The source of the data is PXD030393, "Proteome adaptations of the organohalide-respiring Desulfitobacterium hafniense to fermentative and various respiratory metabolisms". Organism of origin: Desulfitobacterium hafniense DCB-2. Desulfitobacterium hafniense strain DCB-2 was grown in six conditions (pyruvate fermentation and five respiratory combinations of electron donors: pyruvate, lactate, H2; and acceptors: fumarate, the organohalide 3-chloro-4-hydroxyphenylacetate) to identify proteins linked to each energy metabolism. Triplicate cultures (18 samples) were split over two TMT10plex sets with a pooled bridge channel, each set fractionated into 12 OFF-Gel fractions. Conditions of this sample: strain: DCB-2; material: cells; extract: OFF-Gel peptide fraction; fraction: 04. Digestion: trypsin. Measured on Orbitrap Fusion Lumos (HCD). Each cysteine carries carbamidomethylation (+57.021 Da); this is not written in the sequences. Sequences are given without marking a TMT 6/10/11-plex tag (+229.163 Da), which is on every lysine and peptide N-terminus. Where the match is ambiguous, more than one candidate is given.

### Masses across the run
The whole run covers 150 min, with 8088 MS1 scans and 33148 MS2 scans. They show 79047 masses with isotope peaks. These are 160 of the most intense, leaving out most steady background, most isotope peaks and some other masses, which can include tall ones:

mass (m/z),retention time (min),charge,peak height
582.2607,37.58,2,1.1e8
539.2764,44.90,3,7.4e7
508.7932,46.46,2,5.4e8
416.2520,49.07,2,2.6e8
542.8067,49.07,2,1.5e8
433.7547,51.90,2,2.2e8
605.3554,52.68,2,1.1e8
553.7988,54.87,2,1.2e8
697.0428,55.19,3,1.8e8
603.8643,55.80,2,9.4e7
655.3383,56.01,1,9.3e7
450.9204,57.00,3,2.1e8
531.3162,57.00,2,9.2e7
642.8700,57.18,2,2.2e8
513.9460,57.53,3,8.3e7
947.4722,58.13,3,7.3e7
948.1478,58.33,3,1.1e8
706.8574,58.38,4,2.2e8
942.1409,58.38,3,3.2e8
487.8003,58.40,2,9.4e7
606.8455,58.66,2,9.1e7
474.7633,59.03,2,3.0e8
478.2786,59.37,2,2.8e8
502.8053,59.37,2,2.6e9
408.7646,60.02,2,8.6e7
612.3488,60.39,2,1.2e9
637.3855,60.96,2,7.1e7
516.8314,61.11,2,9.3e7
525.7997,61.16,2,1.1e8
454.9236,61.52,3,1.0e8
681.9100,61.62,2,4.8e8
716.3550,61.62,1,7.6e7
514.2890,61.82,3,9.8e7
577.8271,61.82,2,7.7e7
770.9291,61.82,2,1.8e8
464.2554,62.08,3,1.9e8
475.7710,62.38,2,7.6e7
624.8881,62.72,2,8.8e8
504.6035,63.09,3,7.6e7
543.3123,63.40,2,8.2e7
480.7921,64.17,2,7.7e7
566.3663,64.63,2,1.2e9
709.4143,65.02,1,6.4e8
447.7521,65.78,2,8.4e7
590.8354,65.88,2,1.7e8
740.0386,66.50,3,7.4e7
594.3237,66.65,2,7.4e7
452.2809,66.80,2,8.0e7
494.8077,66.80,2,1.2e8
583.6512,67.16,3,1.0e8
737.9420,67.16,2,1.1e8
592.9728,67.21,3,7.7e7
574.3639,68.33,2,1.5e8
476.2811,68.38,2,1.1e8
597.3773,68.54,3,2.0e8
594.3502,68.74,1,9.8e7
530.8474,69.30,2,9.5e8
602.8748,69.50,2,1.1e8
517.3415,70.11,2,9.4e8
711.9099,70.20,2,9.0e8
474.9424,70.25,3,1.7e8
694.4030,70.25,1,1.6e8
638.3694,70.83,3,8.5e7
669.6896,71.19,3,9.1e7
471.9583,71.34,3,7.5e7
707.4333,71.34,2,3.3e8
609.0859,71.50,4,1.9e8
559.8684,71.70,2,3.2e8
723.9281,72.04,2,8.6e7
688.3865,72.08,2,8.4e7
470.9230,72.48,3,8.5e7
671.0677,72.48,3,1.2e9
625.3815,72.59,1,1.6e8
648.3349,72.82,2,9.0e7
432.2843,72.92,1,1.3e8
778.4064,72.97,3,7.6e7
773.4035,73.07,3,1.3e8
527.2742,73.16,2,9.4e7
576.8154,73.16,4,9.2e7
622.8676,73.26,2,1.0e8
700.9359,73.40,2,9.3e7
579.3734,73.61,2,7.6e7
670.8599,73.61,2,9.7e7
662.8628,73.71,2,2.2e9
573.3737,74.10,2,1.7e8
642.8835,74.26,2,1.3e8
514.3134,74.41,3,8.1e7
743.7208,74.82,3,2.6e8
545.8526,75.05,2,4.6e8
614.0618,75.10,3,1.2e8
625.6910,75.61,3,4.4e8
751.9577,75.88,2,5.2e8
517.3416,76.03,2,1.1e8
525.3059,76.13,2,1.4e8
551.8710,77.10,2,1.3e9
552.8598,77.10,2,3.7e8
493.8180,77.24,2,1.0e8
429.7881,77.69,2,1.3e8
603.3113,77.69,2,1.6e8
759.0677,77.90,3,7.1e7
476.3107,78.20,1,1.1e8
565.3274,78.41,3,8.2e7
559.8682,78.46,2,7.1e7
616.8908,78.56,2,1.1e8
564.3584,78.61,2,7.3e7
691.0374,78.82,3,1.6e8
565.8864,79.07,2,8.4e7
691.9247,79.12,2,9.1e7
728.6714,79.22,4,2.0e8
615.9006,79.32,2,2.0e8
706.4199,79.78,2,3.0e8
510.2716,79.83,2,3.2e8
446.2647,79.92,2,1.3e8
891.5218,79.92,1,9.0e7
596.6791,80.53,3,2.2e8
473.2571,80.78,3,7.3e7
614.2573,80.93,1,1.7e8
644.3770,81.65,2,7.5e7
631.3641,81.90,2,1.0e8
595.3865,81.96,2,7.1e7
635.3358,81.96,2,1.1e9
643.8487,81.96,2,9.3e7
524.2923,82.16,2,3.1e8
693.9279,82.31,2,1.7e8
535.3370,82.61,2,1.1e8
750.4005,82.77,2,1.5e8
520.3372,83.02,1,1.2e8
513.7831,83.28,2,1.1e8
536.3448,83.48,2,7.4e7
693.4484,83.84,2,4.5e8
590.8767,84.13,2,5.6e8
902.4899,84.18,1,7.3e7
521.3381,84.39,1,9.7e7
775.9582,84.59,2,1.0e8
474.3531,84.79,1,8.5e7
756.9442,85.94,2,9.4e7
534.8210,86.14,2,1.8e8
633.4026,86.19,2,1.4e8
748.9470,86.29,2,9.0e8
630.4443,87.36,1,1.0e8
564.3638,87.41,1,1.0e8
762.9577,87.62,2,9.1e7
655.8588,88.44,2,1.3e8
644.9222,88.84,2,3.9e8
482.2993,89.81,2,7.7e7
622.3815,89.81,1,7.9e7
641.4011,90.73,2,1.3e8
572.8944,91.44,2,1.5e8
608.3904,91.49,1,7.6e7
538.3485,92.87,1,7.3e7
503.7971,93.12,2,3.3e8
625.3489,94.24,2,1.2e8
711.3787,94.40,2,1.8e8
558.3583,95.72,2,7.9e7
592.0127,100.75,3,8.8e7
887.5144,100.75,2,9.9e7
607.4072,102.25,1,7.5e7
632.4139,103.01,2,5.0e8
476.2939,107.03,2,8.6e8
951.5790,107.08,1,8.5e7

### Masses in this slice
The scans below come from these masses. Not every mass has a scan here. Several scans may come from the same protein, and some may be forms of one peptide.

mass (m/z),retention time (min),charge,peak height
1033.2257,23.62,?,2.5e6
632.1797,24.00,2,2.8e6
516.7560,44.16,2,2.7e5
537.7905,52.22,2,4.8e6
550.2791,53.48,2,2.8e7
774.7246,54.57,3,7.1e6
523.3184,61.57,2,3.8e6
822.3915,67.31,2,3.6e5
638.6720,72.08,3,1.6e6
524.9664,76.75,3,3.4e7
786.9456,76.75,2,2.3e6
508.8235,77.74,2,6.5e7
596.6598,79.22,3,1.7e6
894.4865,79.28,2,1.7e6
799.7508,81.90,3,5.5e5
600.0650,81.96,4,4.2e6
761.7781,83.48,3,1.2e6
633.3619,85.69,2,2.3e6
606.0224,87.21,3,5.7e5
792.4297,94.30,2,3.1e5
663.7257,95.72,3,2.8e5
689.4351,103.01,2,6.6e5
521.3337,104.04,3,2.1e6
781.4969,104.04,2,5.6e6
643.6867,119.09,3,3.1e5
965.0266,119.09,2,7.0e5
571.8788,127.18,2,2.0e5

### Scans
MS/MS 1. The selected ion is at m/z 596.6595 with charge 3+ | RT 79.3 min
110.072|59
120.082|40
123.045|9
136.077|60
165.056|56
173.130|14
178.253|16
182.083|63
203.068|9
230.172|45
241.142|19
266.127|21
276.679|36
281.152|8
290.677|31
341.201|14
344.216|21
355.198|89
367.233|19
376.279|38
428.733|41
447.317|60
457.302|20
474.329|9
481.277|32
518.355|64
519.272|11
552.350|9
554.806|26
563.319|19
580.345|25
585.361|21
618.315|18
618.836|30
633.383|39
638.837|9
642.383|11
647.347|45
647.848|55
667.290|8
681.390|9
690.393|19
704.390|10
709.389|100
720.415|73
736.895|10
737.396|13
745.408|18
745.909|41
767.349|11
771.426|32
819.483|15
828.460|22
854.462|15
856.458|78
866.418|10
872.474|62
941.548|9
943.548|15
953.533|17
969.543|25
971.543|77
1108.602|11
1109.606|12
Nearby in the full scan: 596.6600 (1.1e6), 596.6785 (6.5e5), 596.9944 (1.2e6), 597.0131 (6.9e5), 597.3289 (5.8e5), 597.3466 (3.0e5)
Identified fragments:
  971.543 b7
  182.083 y1
  872.474 b6
  136.077 Y immonium
  110.072 H immonium
  647.848 b10++ 13C
  230.172 cleaved tag
  647.347 b10++
  771.426 b5
  618.836 b9++
  554.806 b8++
  344.216 b1
  585.361 b3
  457.302 b2
  745.408 b12-H2O++
  953.533 b7-H2O
  943.548 a7
  854.462 b6-H2O
  1109.606 b8 13C
  1108.602 b8
  642.383 b4
  638.837 b10-NH3++
  281.152 y2
Candidate sequences: {"NLQGETVHQGITVY": "near certain, 99%"}
Source protein: Glucose-6-phosphate isomerase (pgi, B8G1G1)

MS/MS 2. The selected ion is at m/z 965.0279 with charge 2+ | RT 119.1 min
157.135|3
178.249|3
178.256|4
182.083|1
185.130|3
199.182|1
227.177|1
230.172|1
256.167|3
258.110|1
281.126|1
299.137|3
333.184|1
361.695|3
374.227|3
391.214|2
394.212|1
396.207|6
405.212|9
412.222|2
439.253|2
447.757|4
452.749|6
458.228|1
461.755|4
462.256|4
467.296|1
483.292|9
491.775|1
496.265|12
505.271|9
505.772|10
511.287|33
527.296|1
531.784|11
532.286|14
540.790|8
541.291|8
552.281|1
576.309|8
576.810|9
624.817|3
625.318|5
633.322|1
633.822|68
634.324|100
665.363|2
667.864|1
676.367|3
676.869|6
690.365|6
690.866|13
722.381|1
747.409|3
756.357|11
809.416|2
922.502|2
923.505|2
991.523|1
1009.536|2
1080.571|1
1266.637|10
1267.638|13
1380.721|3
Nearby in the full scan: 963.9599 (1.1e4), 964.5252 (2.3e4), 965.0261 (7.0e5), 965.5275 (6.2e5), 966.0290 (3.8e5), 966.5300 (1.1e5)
Identified fragments:
  634.324 b12++ 13C
  633.822 b12++
  511.287 b3
  532.286 b10-H2O++ 13C
  1267.638 b12 13C
  496.265 b9-H2O++
  531.784 b10-H2O++
  1266.637 b12
  505.772 b9++ 13C
  483.292 a3
  505.271 b9++
  576.810 b11++ 13C
  541.291 b10++ 13C
  540.790 b10++
  576.309 b11++
  690.365 b13++
  625.318 b12-H2O++ 13C
  624.817 b12-H2O++
  185.130 internal-LA
  374.227 b2
  157.135 internal-LA-CO
  299.137 internal-PGGS
  256.167 internal-LAA
  665.363 b5
  923.505 b8 13C
  922.502 b8
  809.416 b7
  1009.536 b9
  412.222 internal-PGGSL
  991.523 b9-H2O
  182.083 y1
  1080.571 b10
  227.177 internal-IL
  258.110 internal-AAD
  722.381 b6
  230.172 cleaved tag
  199.182 internal-IL-CO
Candidate sequences: {"SGHPGGSLSAADILAALY": "near certain, 99%"}
Source protein: Transketolase domain protein (Dhaf_4745, B8FYY8)

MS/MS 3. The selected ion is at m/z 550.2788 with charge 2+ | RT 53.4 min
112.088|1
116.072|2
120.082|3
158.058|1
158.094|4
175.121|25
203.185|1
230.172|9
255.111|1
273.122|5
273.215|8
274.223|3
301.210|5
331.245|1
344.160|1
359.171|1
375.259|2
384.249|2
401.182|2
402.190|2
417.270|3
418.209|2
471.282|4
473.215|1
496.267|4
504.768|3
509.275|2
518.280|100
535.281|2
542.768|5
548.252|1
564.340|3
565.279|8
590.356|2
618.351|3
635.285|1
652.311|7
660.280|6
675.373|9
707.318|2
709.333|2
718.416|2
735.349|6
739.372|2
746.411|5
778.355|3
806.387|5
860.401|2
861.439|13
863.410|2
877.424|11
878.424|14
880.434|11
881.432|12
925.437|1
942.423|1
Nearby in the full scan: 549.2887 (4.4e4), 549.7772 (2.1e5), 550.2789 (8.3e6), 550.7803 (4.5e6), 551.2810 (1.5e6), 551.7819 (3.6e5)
Identified fragments:
  518.280 precursor-CH4SO++
  175.121 y1
  861.439 b7-CH4SO
  230.172 cleaved tag
  675.373 b5-CH4SO
  565.279 y5
  273.215 a1
  652.311 y6
  735.349 y7-CH4SO
  301.210 b1
  273.122 y2-NH3
  746.411 b6-CH4SO
  471.282 b3-CH4SO
  158.094 y1-NH3
  618.351 b4-CH4SO
  120.082 F immonium
  739.372 b5
  384.249 b2-CH4SO
  401.182 y4-NH3
  418.209 y4
  535.281 b3
  548.252 y5-NH3
  635.285 y6-NH3
  344.160 y3-NH3
  925.437 b7
  112.088 R-NH3 immonium
Candidate sequences: {"AM[+15.9949]SFGADR": "near certain, 99%"}
Source protein: Electron transfer flavoprotein small subunit (Dhaf_2776, B8FX81)

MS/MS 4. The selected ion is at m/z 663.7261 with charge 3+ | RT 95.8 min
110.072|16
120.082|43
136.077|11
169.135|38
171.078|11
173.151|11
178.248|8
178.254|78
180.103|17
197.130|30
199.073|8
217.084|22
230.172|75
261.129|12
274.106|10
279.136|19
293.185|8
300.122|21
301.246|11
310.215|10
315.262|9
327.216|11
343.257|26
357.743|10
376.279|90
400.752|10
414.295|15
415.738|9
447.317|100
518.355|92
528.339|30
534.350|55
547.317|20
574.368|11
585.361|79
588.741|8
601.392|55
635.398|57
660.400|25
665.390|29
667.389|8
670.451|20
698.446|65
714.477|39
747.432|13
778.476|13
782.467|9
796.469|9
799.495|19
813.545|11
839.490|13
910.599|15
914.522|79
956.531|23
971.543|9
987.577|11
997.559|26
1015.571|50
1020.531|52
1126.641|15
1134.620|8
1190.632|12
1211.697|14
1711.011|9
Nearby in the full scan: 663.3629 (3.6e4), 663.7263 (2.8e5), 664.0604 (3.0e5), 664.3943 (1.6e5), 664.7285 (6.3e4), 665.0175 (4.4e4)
Identified fragments:
  447.317 y2
  518.355 y3
  376.279 y1
  585.361 b4
  914.522 b7
  230.172 cleaved tag
  698.446 b5
  601.392 y4-CH4SO
  1015.571 b8
  714.477 y5-CH4SO
  169.135 internal-PV-CO
  528.339 b3
  197.130 internal-PV
  665.390 y4
  997.559 b8-H2O
  343.257 b1
  217.084 internal-TD
  670.451 a5
  799.495 b6
  414.295 b2
  910.599 y7-CH4SO
  1211.697 b10
  778.476 y5
  261.129 internal-LM[+15.9949]
  813.545 y6-CH4SO
  987.577 a8
  310.215 internal-PVL
  782.467 b6-NH3
  315.262 a1
  199.073 internal-TD-H2O
Candidate sequences: {"LANGITDTPVLM[+15.9949]AAK": "near certain, 99%"}
Source protein: Dipicolinic acid synthetase, B subunit (Dhaf_3661, B8FQZ1)

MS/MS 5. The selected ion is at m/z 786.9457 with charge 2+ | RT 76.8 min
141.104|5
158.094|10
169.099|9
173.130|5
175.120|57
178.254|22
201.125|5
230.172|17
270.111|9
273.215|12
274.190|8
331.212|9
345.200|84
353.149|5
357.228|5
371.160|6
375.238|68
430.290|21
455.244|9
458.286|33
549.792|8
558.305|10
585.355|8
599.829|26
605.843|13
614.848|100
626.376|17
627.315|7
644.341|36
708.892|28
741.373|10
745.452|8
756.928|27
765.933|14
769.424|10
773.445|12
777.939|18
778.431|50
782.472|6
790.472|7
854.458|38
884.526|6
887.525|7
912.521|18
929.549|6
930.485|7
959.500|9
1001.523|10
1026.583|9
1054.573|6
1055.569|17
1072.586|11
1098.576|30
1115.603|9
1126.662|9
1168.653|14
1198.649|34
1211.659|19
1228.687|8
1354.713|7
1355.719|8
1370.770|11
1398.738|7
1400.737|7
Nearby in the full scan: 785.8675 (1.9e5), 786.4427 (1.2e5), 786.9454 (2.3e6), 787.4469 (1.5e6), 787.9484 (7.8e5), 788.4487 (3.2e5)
Identified fragments:
  614.848 y11++
  345.200 b1
  375.238 y3
  175.120 y1
  778.431 precursor-NH3++
  644.341 y6
  1198.649 b9
  458.286 b2
  1098.576 y10-NH3
  599.829 b9++
  430.290 a2
  1211.659 y11-NH3
  912.521 b6-NH3
  777.939 precursor-H2O++
  230.172 cleaved tag
  626.376 b4
  605.843 y11-H2O++
  773.445 b5
  158.094 y1-NH3
  1001.523 y9-NH3
  558.305 y10++
  1115.603 y10
  270.111 internal-PGD
  169.099 internal-PA
  274.190 y2
  1228.687 y11
  745.452 a5
  549.792 y10-NH3++
  930.485 y8-NH3
  627.315 y6-NH3
  929.549 b6
  371.160 internal-PGDT
  201.125 internal-TV
  357.228 y3-H2O
  173.130 internal-TV-CO
  141.104 internal-PA-CO
Candidate sequences: {"DLPAFRPGDTVR": "near certain, 99%"}
Source protein: Large ribosomal subunit protein bL19 (rplS, B8FRL1)

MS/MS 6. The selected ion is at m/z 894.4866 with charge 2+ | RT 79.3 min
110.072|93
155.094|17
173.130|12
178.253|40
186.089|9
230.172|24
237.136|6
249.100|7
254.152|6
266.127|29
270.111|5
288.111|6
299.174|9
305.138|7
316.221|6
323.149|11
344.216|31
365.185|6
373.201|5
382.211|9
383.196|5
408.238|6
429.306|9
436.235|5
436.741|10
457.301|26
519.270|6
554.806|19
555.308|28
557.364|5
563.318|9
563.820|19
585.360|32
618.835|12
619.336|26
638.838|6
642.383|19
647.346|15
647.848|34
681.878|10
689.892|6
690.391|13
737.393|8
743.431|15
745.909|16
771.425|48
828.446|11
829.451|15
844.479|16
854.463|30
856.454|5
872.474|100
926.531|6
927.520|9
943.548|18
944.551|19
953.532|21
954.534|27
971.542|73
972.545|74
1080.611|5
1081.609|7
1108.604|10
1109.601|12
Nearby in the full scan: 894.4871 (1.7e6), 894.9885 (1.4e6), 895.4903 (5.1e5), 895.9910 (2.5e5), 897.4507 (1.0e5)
Same neutral mass as scan 1, in a different charge state and at about the same time. The peaks in common include scan 1's b4, b5, b6, b7, b8, b8++, b9++ and b10++.
Identified fragments:
  872.474 b6
  110.072 H immonium
  972.545 b7 13C
  971.542 b7
  771.425 b5
  585.360 b3
  344.216 b1
  854.463 b6-H2O
  266.127 internal-HQ
  457.301 b2
  230.172 cleaved tag
  953.532 b7-H2O
  944.551 a7 13C
  554.806 b8++
  642.383 b4
  943.548 a7
  844.479 a6
  743.431 a5
  647.346 b10++
  1109.601 b8 13C
  618.835 b9++
  323.149 internal-HQG
  1108.604 b8
  429.306 a2
  299.174 internal-LQG
  186.089 internal-QG
  638.838 b10-NH3++
  316.221 a1
  237.136 internal-VH
  436.235 internal-HQGI
  557.364 a3
  1080.611 a8
Candidate sequences: {"NLQGETVHQGITVY": "near certain, 99%"}
Source protein: Glucose-6-phosphate isomerase (pgi, B8G1G1)

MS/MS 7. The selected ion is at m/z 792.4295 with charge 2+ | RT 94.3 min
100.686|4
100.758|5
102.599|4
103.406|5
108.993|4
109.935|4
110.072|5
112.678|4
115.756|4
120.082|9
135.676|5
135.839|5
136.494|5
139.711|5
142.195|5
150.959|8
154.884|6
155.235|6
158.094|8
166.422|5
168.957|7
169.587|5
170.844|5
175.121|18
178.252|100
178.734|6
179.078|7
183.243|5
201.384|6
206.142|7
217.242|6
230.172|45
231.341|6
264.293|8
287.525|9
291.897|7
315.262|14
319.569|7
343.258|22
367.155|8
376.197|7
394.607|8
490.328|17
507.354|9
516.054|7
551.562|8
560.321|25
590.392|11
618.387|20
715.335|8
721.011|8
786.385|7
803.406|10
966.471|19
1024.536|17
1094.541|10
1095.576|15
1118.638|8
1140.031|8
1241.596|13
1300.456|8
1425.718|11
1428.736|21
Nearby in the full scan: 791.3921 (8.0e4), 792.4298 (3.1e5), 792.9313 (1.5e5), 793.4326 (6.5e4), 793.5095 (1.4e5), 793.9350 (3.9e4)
Identified fragments:
  230.172 cleaved tag
  560.321 y5
  343.258 b1
  618.387 b3
  966.471 y9
  175.121 y1
  1024.536 b7
  490.328 b2
  1095.576 b8
  315.262 a1
  1241.596 y11
  590.392 a3
  803.406 y8
  1094.541 y10
  120.082 F immonium
  158.094 y1-NH3
  786.385 y8-NH3
  376.197 y3
Candidate sequences: {"LFQYGADALSNR": "near certain, 99%"}
Source protein: UPF0758 protein Dhaf_4352 (Dhaf_4352, B8FVF5)

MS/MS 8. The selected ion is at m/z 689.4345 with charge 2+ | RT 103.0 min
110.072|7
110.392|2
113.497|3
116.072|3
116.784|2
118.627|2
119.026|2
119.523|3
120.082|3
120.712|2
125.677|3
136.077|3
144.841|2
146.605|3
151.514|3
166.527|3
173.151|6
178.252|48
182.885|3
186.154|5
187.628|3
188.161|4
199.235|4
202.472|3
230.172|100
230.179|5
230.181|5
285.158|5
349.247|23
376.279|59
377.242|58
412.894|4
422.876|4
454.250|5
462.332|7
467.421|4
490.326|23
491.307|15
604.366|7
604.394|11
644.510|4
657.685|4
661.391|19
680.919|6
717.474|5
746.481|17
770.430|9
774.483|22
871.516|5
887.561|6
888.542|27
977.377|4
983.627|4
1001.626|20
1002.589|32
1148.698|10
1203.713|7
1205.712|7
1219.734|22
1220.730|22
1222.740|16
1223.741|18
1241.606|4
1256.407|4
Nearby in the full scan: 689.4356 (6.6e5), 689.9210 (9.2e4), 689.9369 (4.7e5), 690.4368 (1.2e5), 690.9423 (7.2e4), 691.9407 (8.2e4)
Identified fragments:
  230.172 cleaved tag
  376.279 y1
  377.242 b1
  1002.589 b7
  888.542 y6
  349.247 a1
  490.326 b2
  774.483 b5
  1001.626 y7
  661.391 b4
  746.481 a5
  491.307 y2
  604.394 y3
  604.366 b3
  462.332 a2
  887.561 b6
  680.919 precursor-NH3++
  717.474 y4
  285.158 internal-ING
  871.516 y6-NH3
  120.082 F immonium
Candidate sequences: {"FINGILDK": "near certain, 99%"}
Source protein: Transcription antitermination protein NusB (nusB, B8FQ61)

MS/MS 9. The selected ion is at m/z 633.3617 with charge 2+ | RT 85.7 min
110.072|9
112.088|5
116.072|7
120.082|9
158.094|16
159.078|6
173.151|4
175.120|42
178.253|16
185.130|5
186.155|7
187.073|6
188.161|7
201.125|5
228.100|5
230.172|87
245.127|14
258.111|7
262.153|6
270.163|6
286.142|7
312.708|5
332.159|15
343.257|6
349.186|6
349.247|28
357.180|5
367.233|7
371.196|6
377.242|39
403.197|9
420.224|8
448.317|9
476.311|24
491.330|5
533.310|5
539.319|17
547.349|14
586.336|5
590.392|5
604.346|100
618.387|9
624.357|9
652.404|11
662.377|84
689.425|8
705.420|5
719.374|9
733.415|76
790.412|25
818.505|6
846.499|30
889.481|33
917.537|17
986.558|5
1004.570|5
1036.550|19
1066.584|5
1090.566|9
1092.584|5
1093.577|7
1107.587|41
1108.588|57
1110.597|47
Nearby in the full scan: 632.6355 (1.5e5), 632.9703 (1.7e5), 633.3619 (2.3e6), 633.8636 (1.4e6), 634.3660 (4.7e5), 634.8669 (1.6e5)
Identified fragments:
  604.346 y6
  230.172 cleaved tag
  662.377 b4
  733.415 b5
  175.120 y1
  377.242 b1
  889.481 y9
  846.499 b6
  349.247 a1
  790.412 y8
  476.311 b2
  917.537 b7
  158.094 y1-NH3
  332.159 y3-NH3
  245.127 y2-NH3
  547.349 b3
  624.357 precursor-H2O++
  719.374 y7
  403.197 y4-NH3
  120.082 F immonium
  448.317 a2
  420.224 y4
  258.111 internal-ADA
  286.142 internal-VAD
  371.196 internal-ADAL
  349.186 y3
  159.078 internal-AS
  818.505 a6
  187.073 internal-AD
  262.153 y2
  586.336 y6-H2O
  1004.570 b8
  986.558 b8-H2O
  533.310 y5
  705.420 a5
  112.088 R-NH3 immonium
  357.180 internal-VADA
  185.130 internal-AL
Candidate sequences: {"FVADALASSR": "near certain, 99%"}
Source protein: Glucose-6-phosphate isomerase (pgi, B8G1G1)

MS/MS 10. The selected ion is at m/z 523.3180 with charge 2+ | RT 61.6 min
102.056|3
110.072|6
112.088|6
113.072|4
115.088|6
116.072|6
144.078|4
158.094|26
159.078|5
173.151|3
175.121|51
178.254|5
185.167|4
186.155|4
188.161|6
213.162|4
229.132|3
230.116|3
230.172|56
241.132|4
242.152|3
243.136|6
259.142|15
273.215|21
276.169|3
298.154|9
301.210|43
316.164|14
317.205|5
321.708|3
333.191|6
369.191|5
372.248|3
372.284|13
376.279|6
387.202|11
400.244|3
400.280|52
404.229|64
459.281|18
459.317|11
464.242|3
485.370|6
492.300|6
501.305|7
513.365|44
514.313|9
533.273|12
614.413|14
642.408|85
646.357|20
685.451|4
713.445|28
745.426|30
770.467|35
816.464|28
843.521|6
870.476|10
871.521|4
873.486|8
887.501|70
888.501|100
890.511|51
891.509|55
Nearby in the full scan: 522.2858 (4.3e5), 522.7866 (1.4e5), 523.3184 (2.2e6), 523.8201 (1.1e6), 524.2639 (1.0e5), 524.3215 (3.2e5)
Identified fragments:
  642.408 b4
  404.229 y4
  230.172 cleaved tag
  400.280 b2
  175.121 y1
  513.365 b3
  301.210 b1
  770.467 b6
  745.426 y7
  713.445 b5
  158.094 y1-NH3
  273.215 a1
  646.357 y6
  259.142 y2-NH3
  316.164 y3-NH3
  614.413 a4
  372.284 a2
  533.273 y5
  387.202 y4-NH3
  514.313 precursor-H2O++
  485.370 a3
  243.136 internal-LE
  333.191 y3
  843.521 a7
  112.088 R-NH3 immonium
  159.078 internal-GT
  213.162 internal-VL
  871.521 b7
  185.167 internal-VL-CO
  685.451 a5
  102.056 E immonium
  230.116 internal-AGT
  276.169 y2
Candidate sequences: {"AVLEAGTR": "near certain, 99%"}
Source protein: 5-methylthioadenosine/S-adenosylhomocysteine deaminase (mtaD, B8FRL9)

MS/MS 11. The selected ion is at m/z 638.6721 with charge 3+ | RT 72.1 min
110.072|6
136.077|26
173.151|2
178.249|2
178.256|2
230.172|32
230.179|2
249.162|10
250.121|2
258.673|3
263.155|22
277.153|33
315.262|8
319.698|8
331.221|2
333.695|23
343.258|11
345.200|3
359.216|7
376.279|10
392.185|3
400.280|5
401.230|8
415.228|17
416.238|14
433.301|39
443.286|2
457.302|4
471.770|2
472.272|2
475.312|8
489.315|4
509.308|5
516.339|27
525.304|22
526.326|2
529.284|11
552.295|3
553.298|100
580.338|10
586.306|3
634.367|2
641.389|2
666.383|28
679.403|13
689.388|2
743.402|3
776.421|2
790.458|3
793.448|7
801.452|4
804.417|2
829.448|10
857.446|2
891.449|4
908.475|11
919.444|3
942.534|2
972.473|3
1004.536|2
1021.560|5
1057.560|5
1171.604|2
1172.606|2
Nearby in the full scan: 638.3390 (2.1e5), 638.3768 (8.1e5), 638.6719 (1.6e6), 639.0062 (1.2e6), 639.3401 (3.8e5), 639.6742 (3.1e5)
Identified fragments:
  553.298 b3
  433.301 y2
  277.153 b3++
  230.172 cleaved tag
  666.383 b4
  516.339 y3-CH4SO
  136.077 Y immonium
  333.695 b4++
  525.304 a3
  415.228 b5++
  416.238 b2
  679.403 y4-CH4SO
  908.475 y6-CH4SO
  529.284 b7++
  580.338 y3
  829.448 b5
  376.279 y1
  793.448 y5-CH4SO
  359.216 b1
  110.072 H immonium
  1057.560 b7
  1021.560 y7-CH4SO
  801.452 a5
  392.185 internal-YLD
  586.306 b8++
  972.473 y6
  743.402 y4
  1172.606 b8 13C
  1171.604 b8
  857.446 y5
  472.272 b6++ 13C
  942.534 b6
  471.770 b6++
  331.221 a1
Candidate sequences: {"EGHIYLDNYM[+15.9949]GK": "near certain, 99%"}
Source protein: Uncharacterized protein (Dhaf_2923, B8FYM3)

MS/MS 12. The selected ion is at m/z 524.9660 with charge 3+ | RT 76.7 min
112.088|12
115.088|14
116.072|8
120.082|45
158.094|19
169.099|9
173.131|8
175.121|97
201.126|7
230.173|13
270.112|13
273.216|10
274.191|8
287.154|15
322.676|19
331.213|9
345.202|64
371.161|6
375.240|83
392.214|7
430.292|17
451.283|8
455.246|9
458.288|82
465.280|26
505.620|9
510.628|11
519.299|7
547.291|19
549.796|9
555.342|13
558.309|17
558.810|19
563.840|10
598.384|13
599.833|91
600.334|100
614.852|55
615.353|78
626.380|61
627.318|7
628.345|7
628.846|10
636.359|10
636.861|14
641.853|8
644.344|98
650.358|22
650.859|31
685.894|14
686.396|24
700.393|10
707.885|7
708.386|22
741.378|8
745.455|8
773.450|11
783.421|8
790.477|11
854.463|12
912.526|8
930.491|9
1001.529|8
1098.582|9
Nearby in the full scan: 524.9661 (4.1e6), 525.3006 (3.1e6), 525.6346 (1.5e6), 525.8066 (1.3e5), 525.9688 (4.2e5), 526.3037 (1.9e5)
Same neutral mass as scan 5, at another charge and at about the same time. The peaks in common include that scan's b5, b9++, y1, y2, y3, y6, y10++ and y11++.
Identified fragments:
  600.334 b9++ 13C
  644.344 y6
  175.121 y1
  599.833 b9++
  375.240 y3
  458.288 b2
  615.353 y11++ 13C
  345.202 b1
  626.380 b4
  614.852 y11++
  120.082 F immonium
  650.859 b10++ 13C
  465.280 b6++
  650.358 b10++
  158.094 y1-NH3
  547.291 y5
  558.810 y10++ 13C
  322.676 y6++
  430.292 a2
  558.309 y10++
  230.173 cleaved tag
  555.342 b3
  270.112 internal-PGD
  598.384 a4
  112.088 R-NH3 immonium
  773.450 b5
  930.491 y8-NH3
  549.796 y10-NH3++
  1098.582 y10-NH3
  169.099 internal-PA
  274.191 y2
  1001.529 y9-NH3
  173.131 internal-TV-CO
  783.421 y7-NH3
  912.526 b6-NH3
  745.455 a5
  627.318 y6-NH3
  201.126 internal-TV
  392.214 y7-NH3++
  371.161 internal-PGDT
Candidate sequences: {"DLPAFRPGDTVR": "near certain, 99%"}
Source protein: Large ribosomal subunit protein bL19 (rplS, B8FRL1)

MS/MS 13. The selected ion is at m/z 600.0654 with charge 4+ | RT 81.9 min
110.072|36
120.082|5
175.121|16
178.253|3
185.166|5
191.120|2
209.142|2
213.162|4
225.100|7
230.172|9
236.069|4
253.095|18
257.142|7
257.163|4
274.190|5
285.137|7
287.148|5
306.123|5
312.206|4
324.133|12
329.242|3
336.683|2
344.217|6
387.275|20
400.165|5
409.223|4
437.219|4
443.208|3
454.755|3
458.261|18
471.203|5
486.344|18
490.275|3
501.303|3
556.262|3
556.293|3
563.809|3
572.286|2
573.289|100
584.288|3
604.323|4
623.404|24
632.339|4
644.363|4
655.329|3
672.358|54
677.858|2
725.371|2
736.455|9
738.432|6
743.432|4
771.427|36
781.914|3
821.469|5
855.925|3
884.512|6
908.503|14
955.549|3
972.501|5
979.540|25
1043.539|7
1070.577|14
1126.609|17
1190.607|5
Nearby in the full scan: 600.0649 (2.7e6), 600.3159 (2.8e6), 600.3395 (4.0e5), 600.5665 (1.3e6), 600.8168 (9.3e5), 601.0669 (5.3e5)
Identified fragments:
  573.289 b3
  672.358 b4
  771.427 b5
  110.072 H immonium
  979.540 y9-CH4SO
  623.404 y5
  387.275 y3
  486.344 y4
  458.261 b2
  253.095 internal-DH
  1126.609 y10-CH4SO
  175.121 y1
  908.503 y8-CH4SO
  1070.577 b8
  324.133 internal-ADH
  230.172 cleaved tag
  225.100 internal-DH-CO
  285.137 internal-HF
  257.142 internal-HF-CO
  1043.539 y9
  738.432 y6
  884.512 b6
  344.217 b1
  185.166 internal-VL-CO
  471.203 internal-ADHF
  400.165 internal-DHF
  1190.607 y10
  274.190 y2
  821.469 y7-CH4SO
  120.082 F immonium
  972.501 y8
  604.323 b9++
  743.432 a5
  312.206 y5++
  213.162 internal-VL
  644.363 a4
  437.219 internal-LADH
  257.163 y2-NH3
  955.549 b7
  556.262 b3-NH3
  443.208 internal-HFAS
  655.329 b4-NH3
  677.858 b10++
Candidate sequences: {"NNDVVLADHFASM[+15.9949]DHVLVR": "near certain, 99%"}
Source protein: FHA domain containing protein (Dhaf_3848, B8FS76)

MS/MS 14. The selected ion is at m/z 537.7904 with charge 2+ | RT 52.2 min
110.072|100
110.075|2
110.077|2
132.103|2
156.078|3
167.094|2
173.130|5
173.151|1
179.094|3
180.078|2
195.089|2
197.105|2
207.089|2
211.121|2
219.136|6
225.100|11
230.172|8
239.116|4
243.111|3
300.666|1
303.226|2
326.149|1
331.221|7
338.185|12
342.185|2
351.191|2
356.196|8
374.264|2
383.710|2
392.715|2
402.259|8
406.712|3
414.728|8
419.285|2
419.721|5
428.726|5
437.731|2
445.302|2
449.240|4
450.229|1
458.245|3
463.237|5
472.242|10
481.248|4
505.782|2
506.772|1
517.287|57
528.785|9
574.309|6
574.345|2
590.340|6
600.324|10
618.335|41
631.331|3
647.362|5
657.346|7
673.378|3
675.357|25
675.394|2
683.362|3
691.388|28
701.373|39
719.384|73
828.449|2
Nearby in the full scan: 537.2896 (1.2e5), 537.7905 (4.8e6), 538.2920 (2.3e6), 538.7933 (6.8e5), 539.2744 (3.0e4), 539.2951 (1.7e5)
Identified fragments:
  110.072 H immonium
  719.384 b5
  517.287 b3
  618.335 b4
  701.373 b5-H2O
  691.388 a5
  338.185 y3-H2O
  225.100 internal-HS
  600.324 b4-H2O
  472.242 b7++
  528.785 precursor-H2O++
  402.259 b2
  356.196 y3
  230.172 cleaved tag
  331.221 b1
  590.340 a4
  219.136 y2
  428.726 b6++
  463.237 b7-H2O++
  419.721 b6-H2O++
  239.116 internal-TH
  132.103 y1
  303.226 a1
  374.264 a2
  197.105 internal-HS-CO
  211.121 internal-TH-CO
  207.089 internal-HS-H2O
  326.149 internal-THS
Candidate sequences: {"TADTTHSI": "near certain, 99%"}
Source protein: Radical SAM core domain-containing protein (Dhaf_1335, B8G273)

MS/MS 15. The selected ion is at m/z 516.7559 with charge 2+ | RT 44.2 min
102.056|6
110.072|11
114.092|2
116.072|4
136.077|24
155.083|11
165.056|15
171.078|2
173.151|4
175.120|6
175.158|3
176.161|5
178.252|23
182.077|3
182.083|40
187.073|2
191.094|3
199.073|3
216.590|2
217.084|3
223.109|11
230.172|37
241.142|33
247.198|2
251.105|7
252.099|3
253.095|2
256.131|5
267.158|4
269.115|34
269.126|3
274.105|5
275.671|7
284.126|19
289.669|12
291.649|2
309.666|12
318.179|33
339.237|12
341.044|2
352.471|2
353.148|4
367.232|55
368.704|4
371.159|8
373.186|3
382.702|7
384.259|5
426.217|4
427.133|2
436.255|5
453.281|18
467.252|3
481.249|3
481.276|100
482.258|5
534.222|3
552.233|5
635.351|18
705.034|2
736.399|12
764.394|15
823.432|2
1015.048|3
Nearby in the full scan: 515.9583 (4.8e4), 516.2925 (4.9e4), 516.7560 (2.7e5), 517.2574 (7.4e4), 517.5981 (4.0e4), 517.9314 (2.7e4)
Identified fragments:
  481.276 b2
  367.232 b1
  182.083 y1
  230.172 cleaved tag
  269.115 y2
  318.179 b4++
  136.077 Y immonium
  284.126 internal-PGE
  635.351 b4
  453.281 a2
  764.394 b5
  339.237 a1
  736.399 a5
  309.666 b4-NH3++
  110.072 H immonium
  155.083 internal-PG
  371.159 internal-PGES
  382.702 b5++
  251.105 y2-H2O
  102.056 E immonium
  552.233 y5
  274.105 internal-GES
  426.217 b6++
  199.073 internal-ES-H2O
  269.126 internal-NPG
  534.222 y5-H2O
  217.084 internal-ES
  187.073 internal-GE
Candidate sequences: {"HNPGESY": "very likely, 90%"}
Source protein: Diguanylate cyclase/phosphodiesterase with PAS/PAC sensor(S) (Dhaf_4544, B8FWP7)

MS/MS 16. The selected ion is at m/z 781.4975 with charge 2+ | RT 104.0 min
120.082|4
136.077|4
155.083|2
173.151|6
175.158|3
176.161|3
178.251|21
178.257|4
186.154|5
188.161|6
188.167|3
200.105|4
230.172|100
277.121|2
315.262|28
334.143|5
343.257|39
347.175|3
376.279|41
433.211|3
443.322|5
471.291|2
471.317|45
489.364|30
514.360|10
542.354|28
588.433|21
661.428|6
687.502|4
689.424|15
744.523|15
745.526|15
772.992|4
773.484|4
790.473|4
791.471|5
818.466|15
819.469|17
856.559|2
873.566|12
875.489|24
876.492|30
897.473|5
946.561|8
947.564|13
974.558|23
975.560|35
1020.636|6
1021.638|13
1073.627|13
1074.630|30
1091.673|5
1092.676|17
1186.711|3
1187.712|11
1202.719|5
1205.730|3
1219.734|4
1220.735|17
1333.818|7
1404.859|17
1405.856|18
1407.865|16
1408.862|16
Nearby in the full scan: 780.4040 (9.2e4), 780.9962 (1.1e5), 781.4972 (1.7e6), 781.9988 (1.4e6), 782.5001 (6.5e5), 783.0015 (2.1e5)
Identified fragments:
  230.172 cleaved tag
  471.317 b2
  376.279 y1
  343.257 b1
  489.364 y2
  315.262 a1
  542.354 b3
  875.489 b6
  974.558 b7
  588.433 y3
  818.466 b5
  744.523 y5
  689.424 b4
  1073.627 b8
  873.566 y6
  514.360 a3
  946.561 a7
  1020.636 y7
  661.428 a4
  1091.673 y8
  443.322 a2
  334.143 internal-FEG
  1219.734 y9
  120.082 F immonium
  200.105 internal-QA
  790.473 a5
  687.502 y4
  347.175 internal-QAF
  433.211 internal-FEGV
  1186.711 b9
  277.121 internal-FE
Candidate sequences: {"IQAFEGVVIK": "near certain, 99%"}
Source protein: Large ribosomal subunit protein bL19 (rplS, B8FRL1)

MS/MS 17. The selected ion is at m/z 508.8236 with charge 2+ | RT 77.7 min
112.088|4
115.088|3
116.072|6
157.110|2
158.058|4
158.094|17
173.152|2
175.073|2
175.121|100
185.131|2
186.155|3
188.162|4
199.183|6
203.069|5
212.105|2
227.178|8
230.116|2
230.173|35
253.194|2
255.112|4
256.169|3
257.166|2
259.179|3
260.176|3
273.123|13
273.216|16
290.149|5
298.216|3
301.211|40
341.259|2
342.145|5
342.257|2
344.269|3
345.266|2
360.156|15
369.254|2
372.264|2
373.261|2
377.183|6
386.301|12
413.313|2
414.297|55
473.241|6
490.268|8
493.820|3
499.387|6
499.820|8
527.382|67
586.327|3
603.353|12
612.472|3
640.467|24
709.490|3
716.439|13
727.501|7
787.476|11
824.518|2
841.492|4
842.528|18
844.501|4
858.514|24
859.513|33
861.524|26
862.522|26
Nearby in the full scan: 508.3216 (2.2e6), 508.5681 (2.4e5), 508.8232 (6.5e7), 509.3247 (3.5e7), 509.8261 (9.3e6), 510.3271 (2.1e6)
Identified fragments:
  175.121 y1
  527.382 b3
  414.297 b2
  301.211 b1
  230.173 cleaved tag
  640.467 b4
  842.528 b6
  158.094 y1-NH3
  273.216 a1
  360.156 y3-NH3
  716.439 y6
  273.123 y2-NH3
  603.353 y5
  386.301 a2
  499.820 precursor-H2O++
  490.268 y4
  227.178 internal-IL
  727.501 b5
  473.241 y4-NH3
  377.183 y3
  199.183 internal-IL-CO
  499.387 a3
  290.149 y2
  203.069 internal-SD
  112.088 R-NH3 immonium
  612.472 a4
  709.490 b5-H2O
  586.327 y5-NH3
  157.110 y1-H2O
  824.518 b6-H2O
  175.073 internal-SD-CO
Candidate sequences: {"AILLSDR": "near certain, 99%"}
Source protein: Electron transfer flavoprotein small subunit (Dhaf_2776, B8FX81)

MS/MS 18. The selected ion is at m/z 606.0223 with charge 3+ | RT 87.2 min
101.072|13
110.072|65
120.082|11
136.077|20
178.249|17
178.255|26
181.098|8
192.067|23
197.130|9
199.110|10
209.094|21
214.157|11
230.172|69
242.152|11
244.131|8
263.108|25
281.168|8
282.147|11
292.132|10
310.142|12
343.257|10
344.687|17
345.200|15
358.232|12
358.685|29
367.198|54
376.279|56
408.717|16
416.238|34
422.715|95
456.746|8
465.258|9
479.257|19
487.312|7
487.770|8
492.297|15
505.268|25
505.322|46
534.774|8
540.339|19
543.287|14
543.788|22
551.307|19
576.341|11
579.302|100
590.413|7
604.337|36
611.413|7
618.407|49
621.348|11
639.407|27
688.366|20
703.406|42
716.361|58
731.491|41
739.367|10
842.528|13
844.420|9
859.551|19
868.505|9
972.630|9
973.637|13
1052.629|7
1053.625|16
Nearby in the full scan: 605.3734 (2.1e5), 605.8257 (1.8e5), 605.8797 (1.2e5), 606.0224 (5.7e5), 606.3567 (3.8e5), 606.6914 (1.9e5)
Identified fragments:
  579.302 b3
  422.715 b5++
  230.172 cleaved tag
  110.072 H immonium
  716.361 b4
  376.279 y1
  618.407 y3
  505.322 y2
  731.491 y4
  416.238 b2
  358.685 b4++
  688.366 a4
  136.077 Y immonium
  479.257 b6++
  859.551 y5
  551.307 a3
  345.200 b1
  543.287 b7++
  101.072 Q immonium
  842.528 y5-NH3
  214.157 internal-QL-CO
  242.152 internal-QL
  844.420 b5
  972.630 y6
  534.774 b7-NH3++
  487.312 y2-H2O
Candidate sequences: {"DAYHQLQLLEK": "near certain, 99%"}
Source protein: Glucose-6-phosphate isomerase (pgi, B8G1G1)

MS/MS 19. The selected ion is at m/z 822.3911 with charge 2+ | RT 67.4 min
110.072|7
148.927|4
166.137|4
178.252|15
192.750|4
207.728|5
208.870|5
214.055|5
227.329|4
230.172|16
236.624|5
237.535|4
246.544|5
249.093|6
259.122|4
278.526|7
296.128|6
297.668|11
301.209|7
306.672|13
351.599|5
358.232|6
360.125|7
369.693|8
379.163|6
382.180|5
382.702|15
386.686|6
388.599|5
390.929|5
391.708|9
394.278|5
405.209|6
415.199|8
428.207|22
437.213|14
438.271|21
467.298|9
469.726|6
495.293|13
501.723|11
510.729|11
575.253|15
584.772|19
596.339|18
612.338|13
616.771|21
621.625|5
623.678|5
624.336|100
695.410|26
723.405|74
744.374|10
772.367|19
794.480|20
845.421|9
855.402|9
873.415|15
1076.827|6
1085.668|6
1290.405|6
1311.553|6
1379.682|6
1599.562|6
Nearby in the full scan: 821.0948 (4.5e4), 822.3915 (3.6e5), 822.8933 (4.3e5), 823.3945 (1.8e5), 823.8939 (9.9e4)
Identified fragments: -
Candidate sequences: no peptide assigned

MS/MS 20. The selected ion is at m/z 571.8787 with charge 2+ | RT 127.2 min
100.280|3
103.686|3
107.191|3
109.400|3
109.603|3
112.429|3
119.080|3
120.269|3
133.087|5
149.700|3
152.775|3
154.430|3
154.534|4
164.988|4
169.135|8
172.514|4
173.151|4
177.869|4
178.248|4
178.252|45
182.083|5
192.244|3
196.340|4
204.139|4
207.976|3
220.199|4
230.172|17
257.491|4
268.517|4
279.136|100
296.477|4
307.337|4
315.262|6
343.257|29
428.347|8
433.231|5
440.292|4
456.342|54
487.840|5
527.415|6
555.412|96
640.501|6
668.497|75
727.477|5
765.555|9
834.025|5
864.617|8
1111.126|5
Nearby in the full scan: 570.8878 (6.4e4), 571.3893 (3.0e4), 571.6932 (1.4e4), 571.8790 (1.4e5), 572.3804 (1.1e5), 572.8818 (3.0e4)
Identified fragments:
  279.136 y2
  555.412 b3
  668.497 b4
  456.342 b2
  343.257 b1
  230.172 cleaved tag
  765.555 b5
  428.347 a2
  864.617 b6
  527.415 a3
  315.262 a1
  640.501 a4
  182.083 y1
Candidate sequences: {"IIVIPVPY": "near certain, 99%"}
Source protein: Putative serine protein kinase, PrkA (Dhaf_3006, B8FYV6)

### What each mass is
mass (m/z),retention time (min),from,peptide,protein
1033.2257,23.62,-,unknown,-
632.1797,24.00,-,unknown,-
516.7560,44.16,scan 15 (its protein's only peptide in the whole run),HNPGESY,Diguanylate cyclase/phosphodiesterase with PAS/PAC sensor(S) (B8FWP7) (rests on one peptide)
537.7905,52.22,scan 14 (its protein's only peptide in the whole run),TADTTHSI,Radical SAM core domain-containing protein (B8G273) (rests on one peptide)
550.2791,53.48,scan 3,AM[+15.9949]SFGADR,Electron transfer flavoprotein small subunit (B8FX81)
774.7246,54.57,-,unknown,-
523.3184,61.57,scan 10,AVLEAGTR,mtaD
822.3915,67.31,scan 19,unknown,-
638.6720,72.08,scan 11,EGHIYLDNYM[+15.9949]GK,Uncharacterized protein (B8FYM3)
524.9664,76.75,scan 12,DLPAFRPGDTVR,rplS
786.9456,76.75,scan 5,DLPAFRPGDTVR,rplS
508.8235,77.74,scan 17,AILLSDR,Electron transfer flavoprotein small subunit (B8FX81)
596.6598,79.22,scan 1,NLQGETVHQGITVY,pgi
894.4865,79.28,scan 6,NLQGETVHQGITVY,pgi
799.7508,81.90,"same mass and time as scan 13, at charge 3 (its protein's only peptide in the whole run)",NNDVVLADHFASM[+15.9949]DHVLVR,FHA domain containing protein (B8FS76) (rests on one peptide)
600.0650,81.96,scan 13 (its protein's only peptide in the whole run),NNDVVLADHFASM[+15.9949]DHVLVR,FHA domain containing protein (B8FS76) (rests on one peptide)
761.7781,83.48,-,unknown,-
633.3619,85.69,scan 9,FVADALASSR,pgi
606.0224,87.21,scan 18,DAYHQLQLLEK,pgi
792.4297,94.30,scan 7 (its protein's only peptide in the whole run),LFQYGADALSNR,Dhaf_4352 (rests on one peptide)
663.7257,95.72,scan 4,LANGITDTPVLM[+15.9949]AAK,"Dipicolinic acid synthetase, B subunit (B8FQZ1)"
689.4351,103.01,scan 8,FINGILDK,nusB
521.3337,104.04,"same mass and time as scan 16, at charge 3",IQAFEGVVIK,rplS
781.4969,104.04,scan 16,IQAFEGVVIK,rplS
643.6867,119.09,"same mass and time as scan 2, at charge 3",SGHPGGSLSAADILAALY,Transketolase domain protein (B8FYY8)
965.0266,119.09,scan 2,SGHPGGSLSAADILAALY,Transketolase domain protein (B8FYY8)
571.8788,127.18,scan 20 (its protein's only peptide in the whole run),IIVIPVPY,"Putative serine protein kinase, PrkA (B8FYV6) (rests on one peptide)"

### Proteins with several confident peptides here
- Scans 1, 6, 9 and 18: 3 peptides of Glucose-6-phosphate isomerase (pgi, B8G1G1). These scans cover residues 45-55, 131-140 and 329-342 of its 533 residues.
- Scans 3 and 17: 2 peptides of Electron transfer flavoprotein small subunit (Dhaf_2776, B8FX81). These scans cover residues 73-87 of its 277 residues.
- Scans 5, 12 and 16: 2 peptides of Large ribosomal subunit protein bL19 (rplS, B8FRL1). These scans cover residues 15-26 and 39-48 of its 113 residues.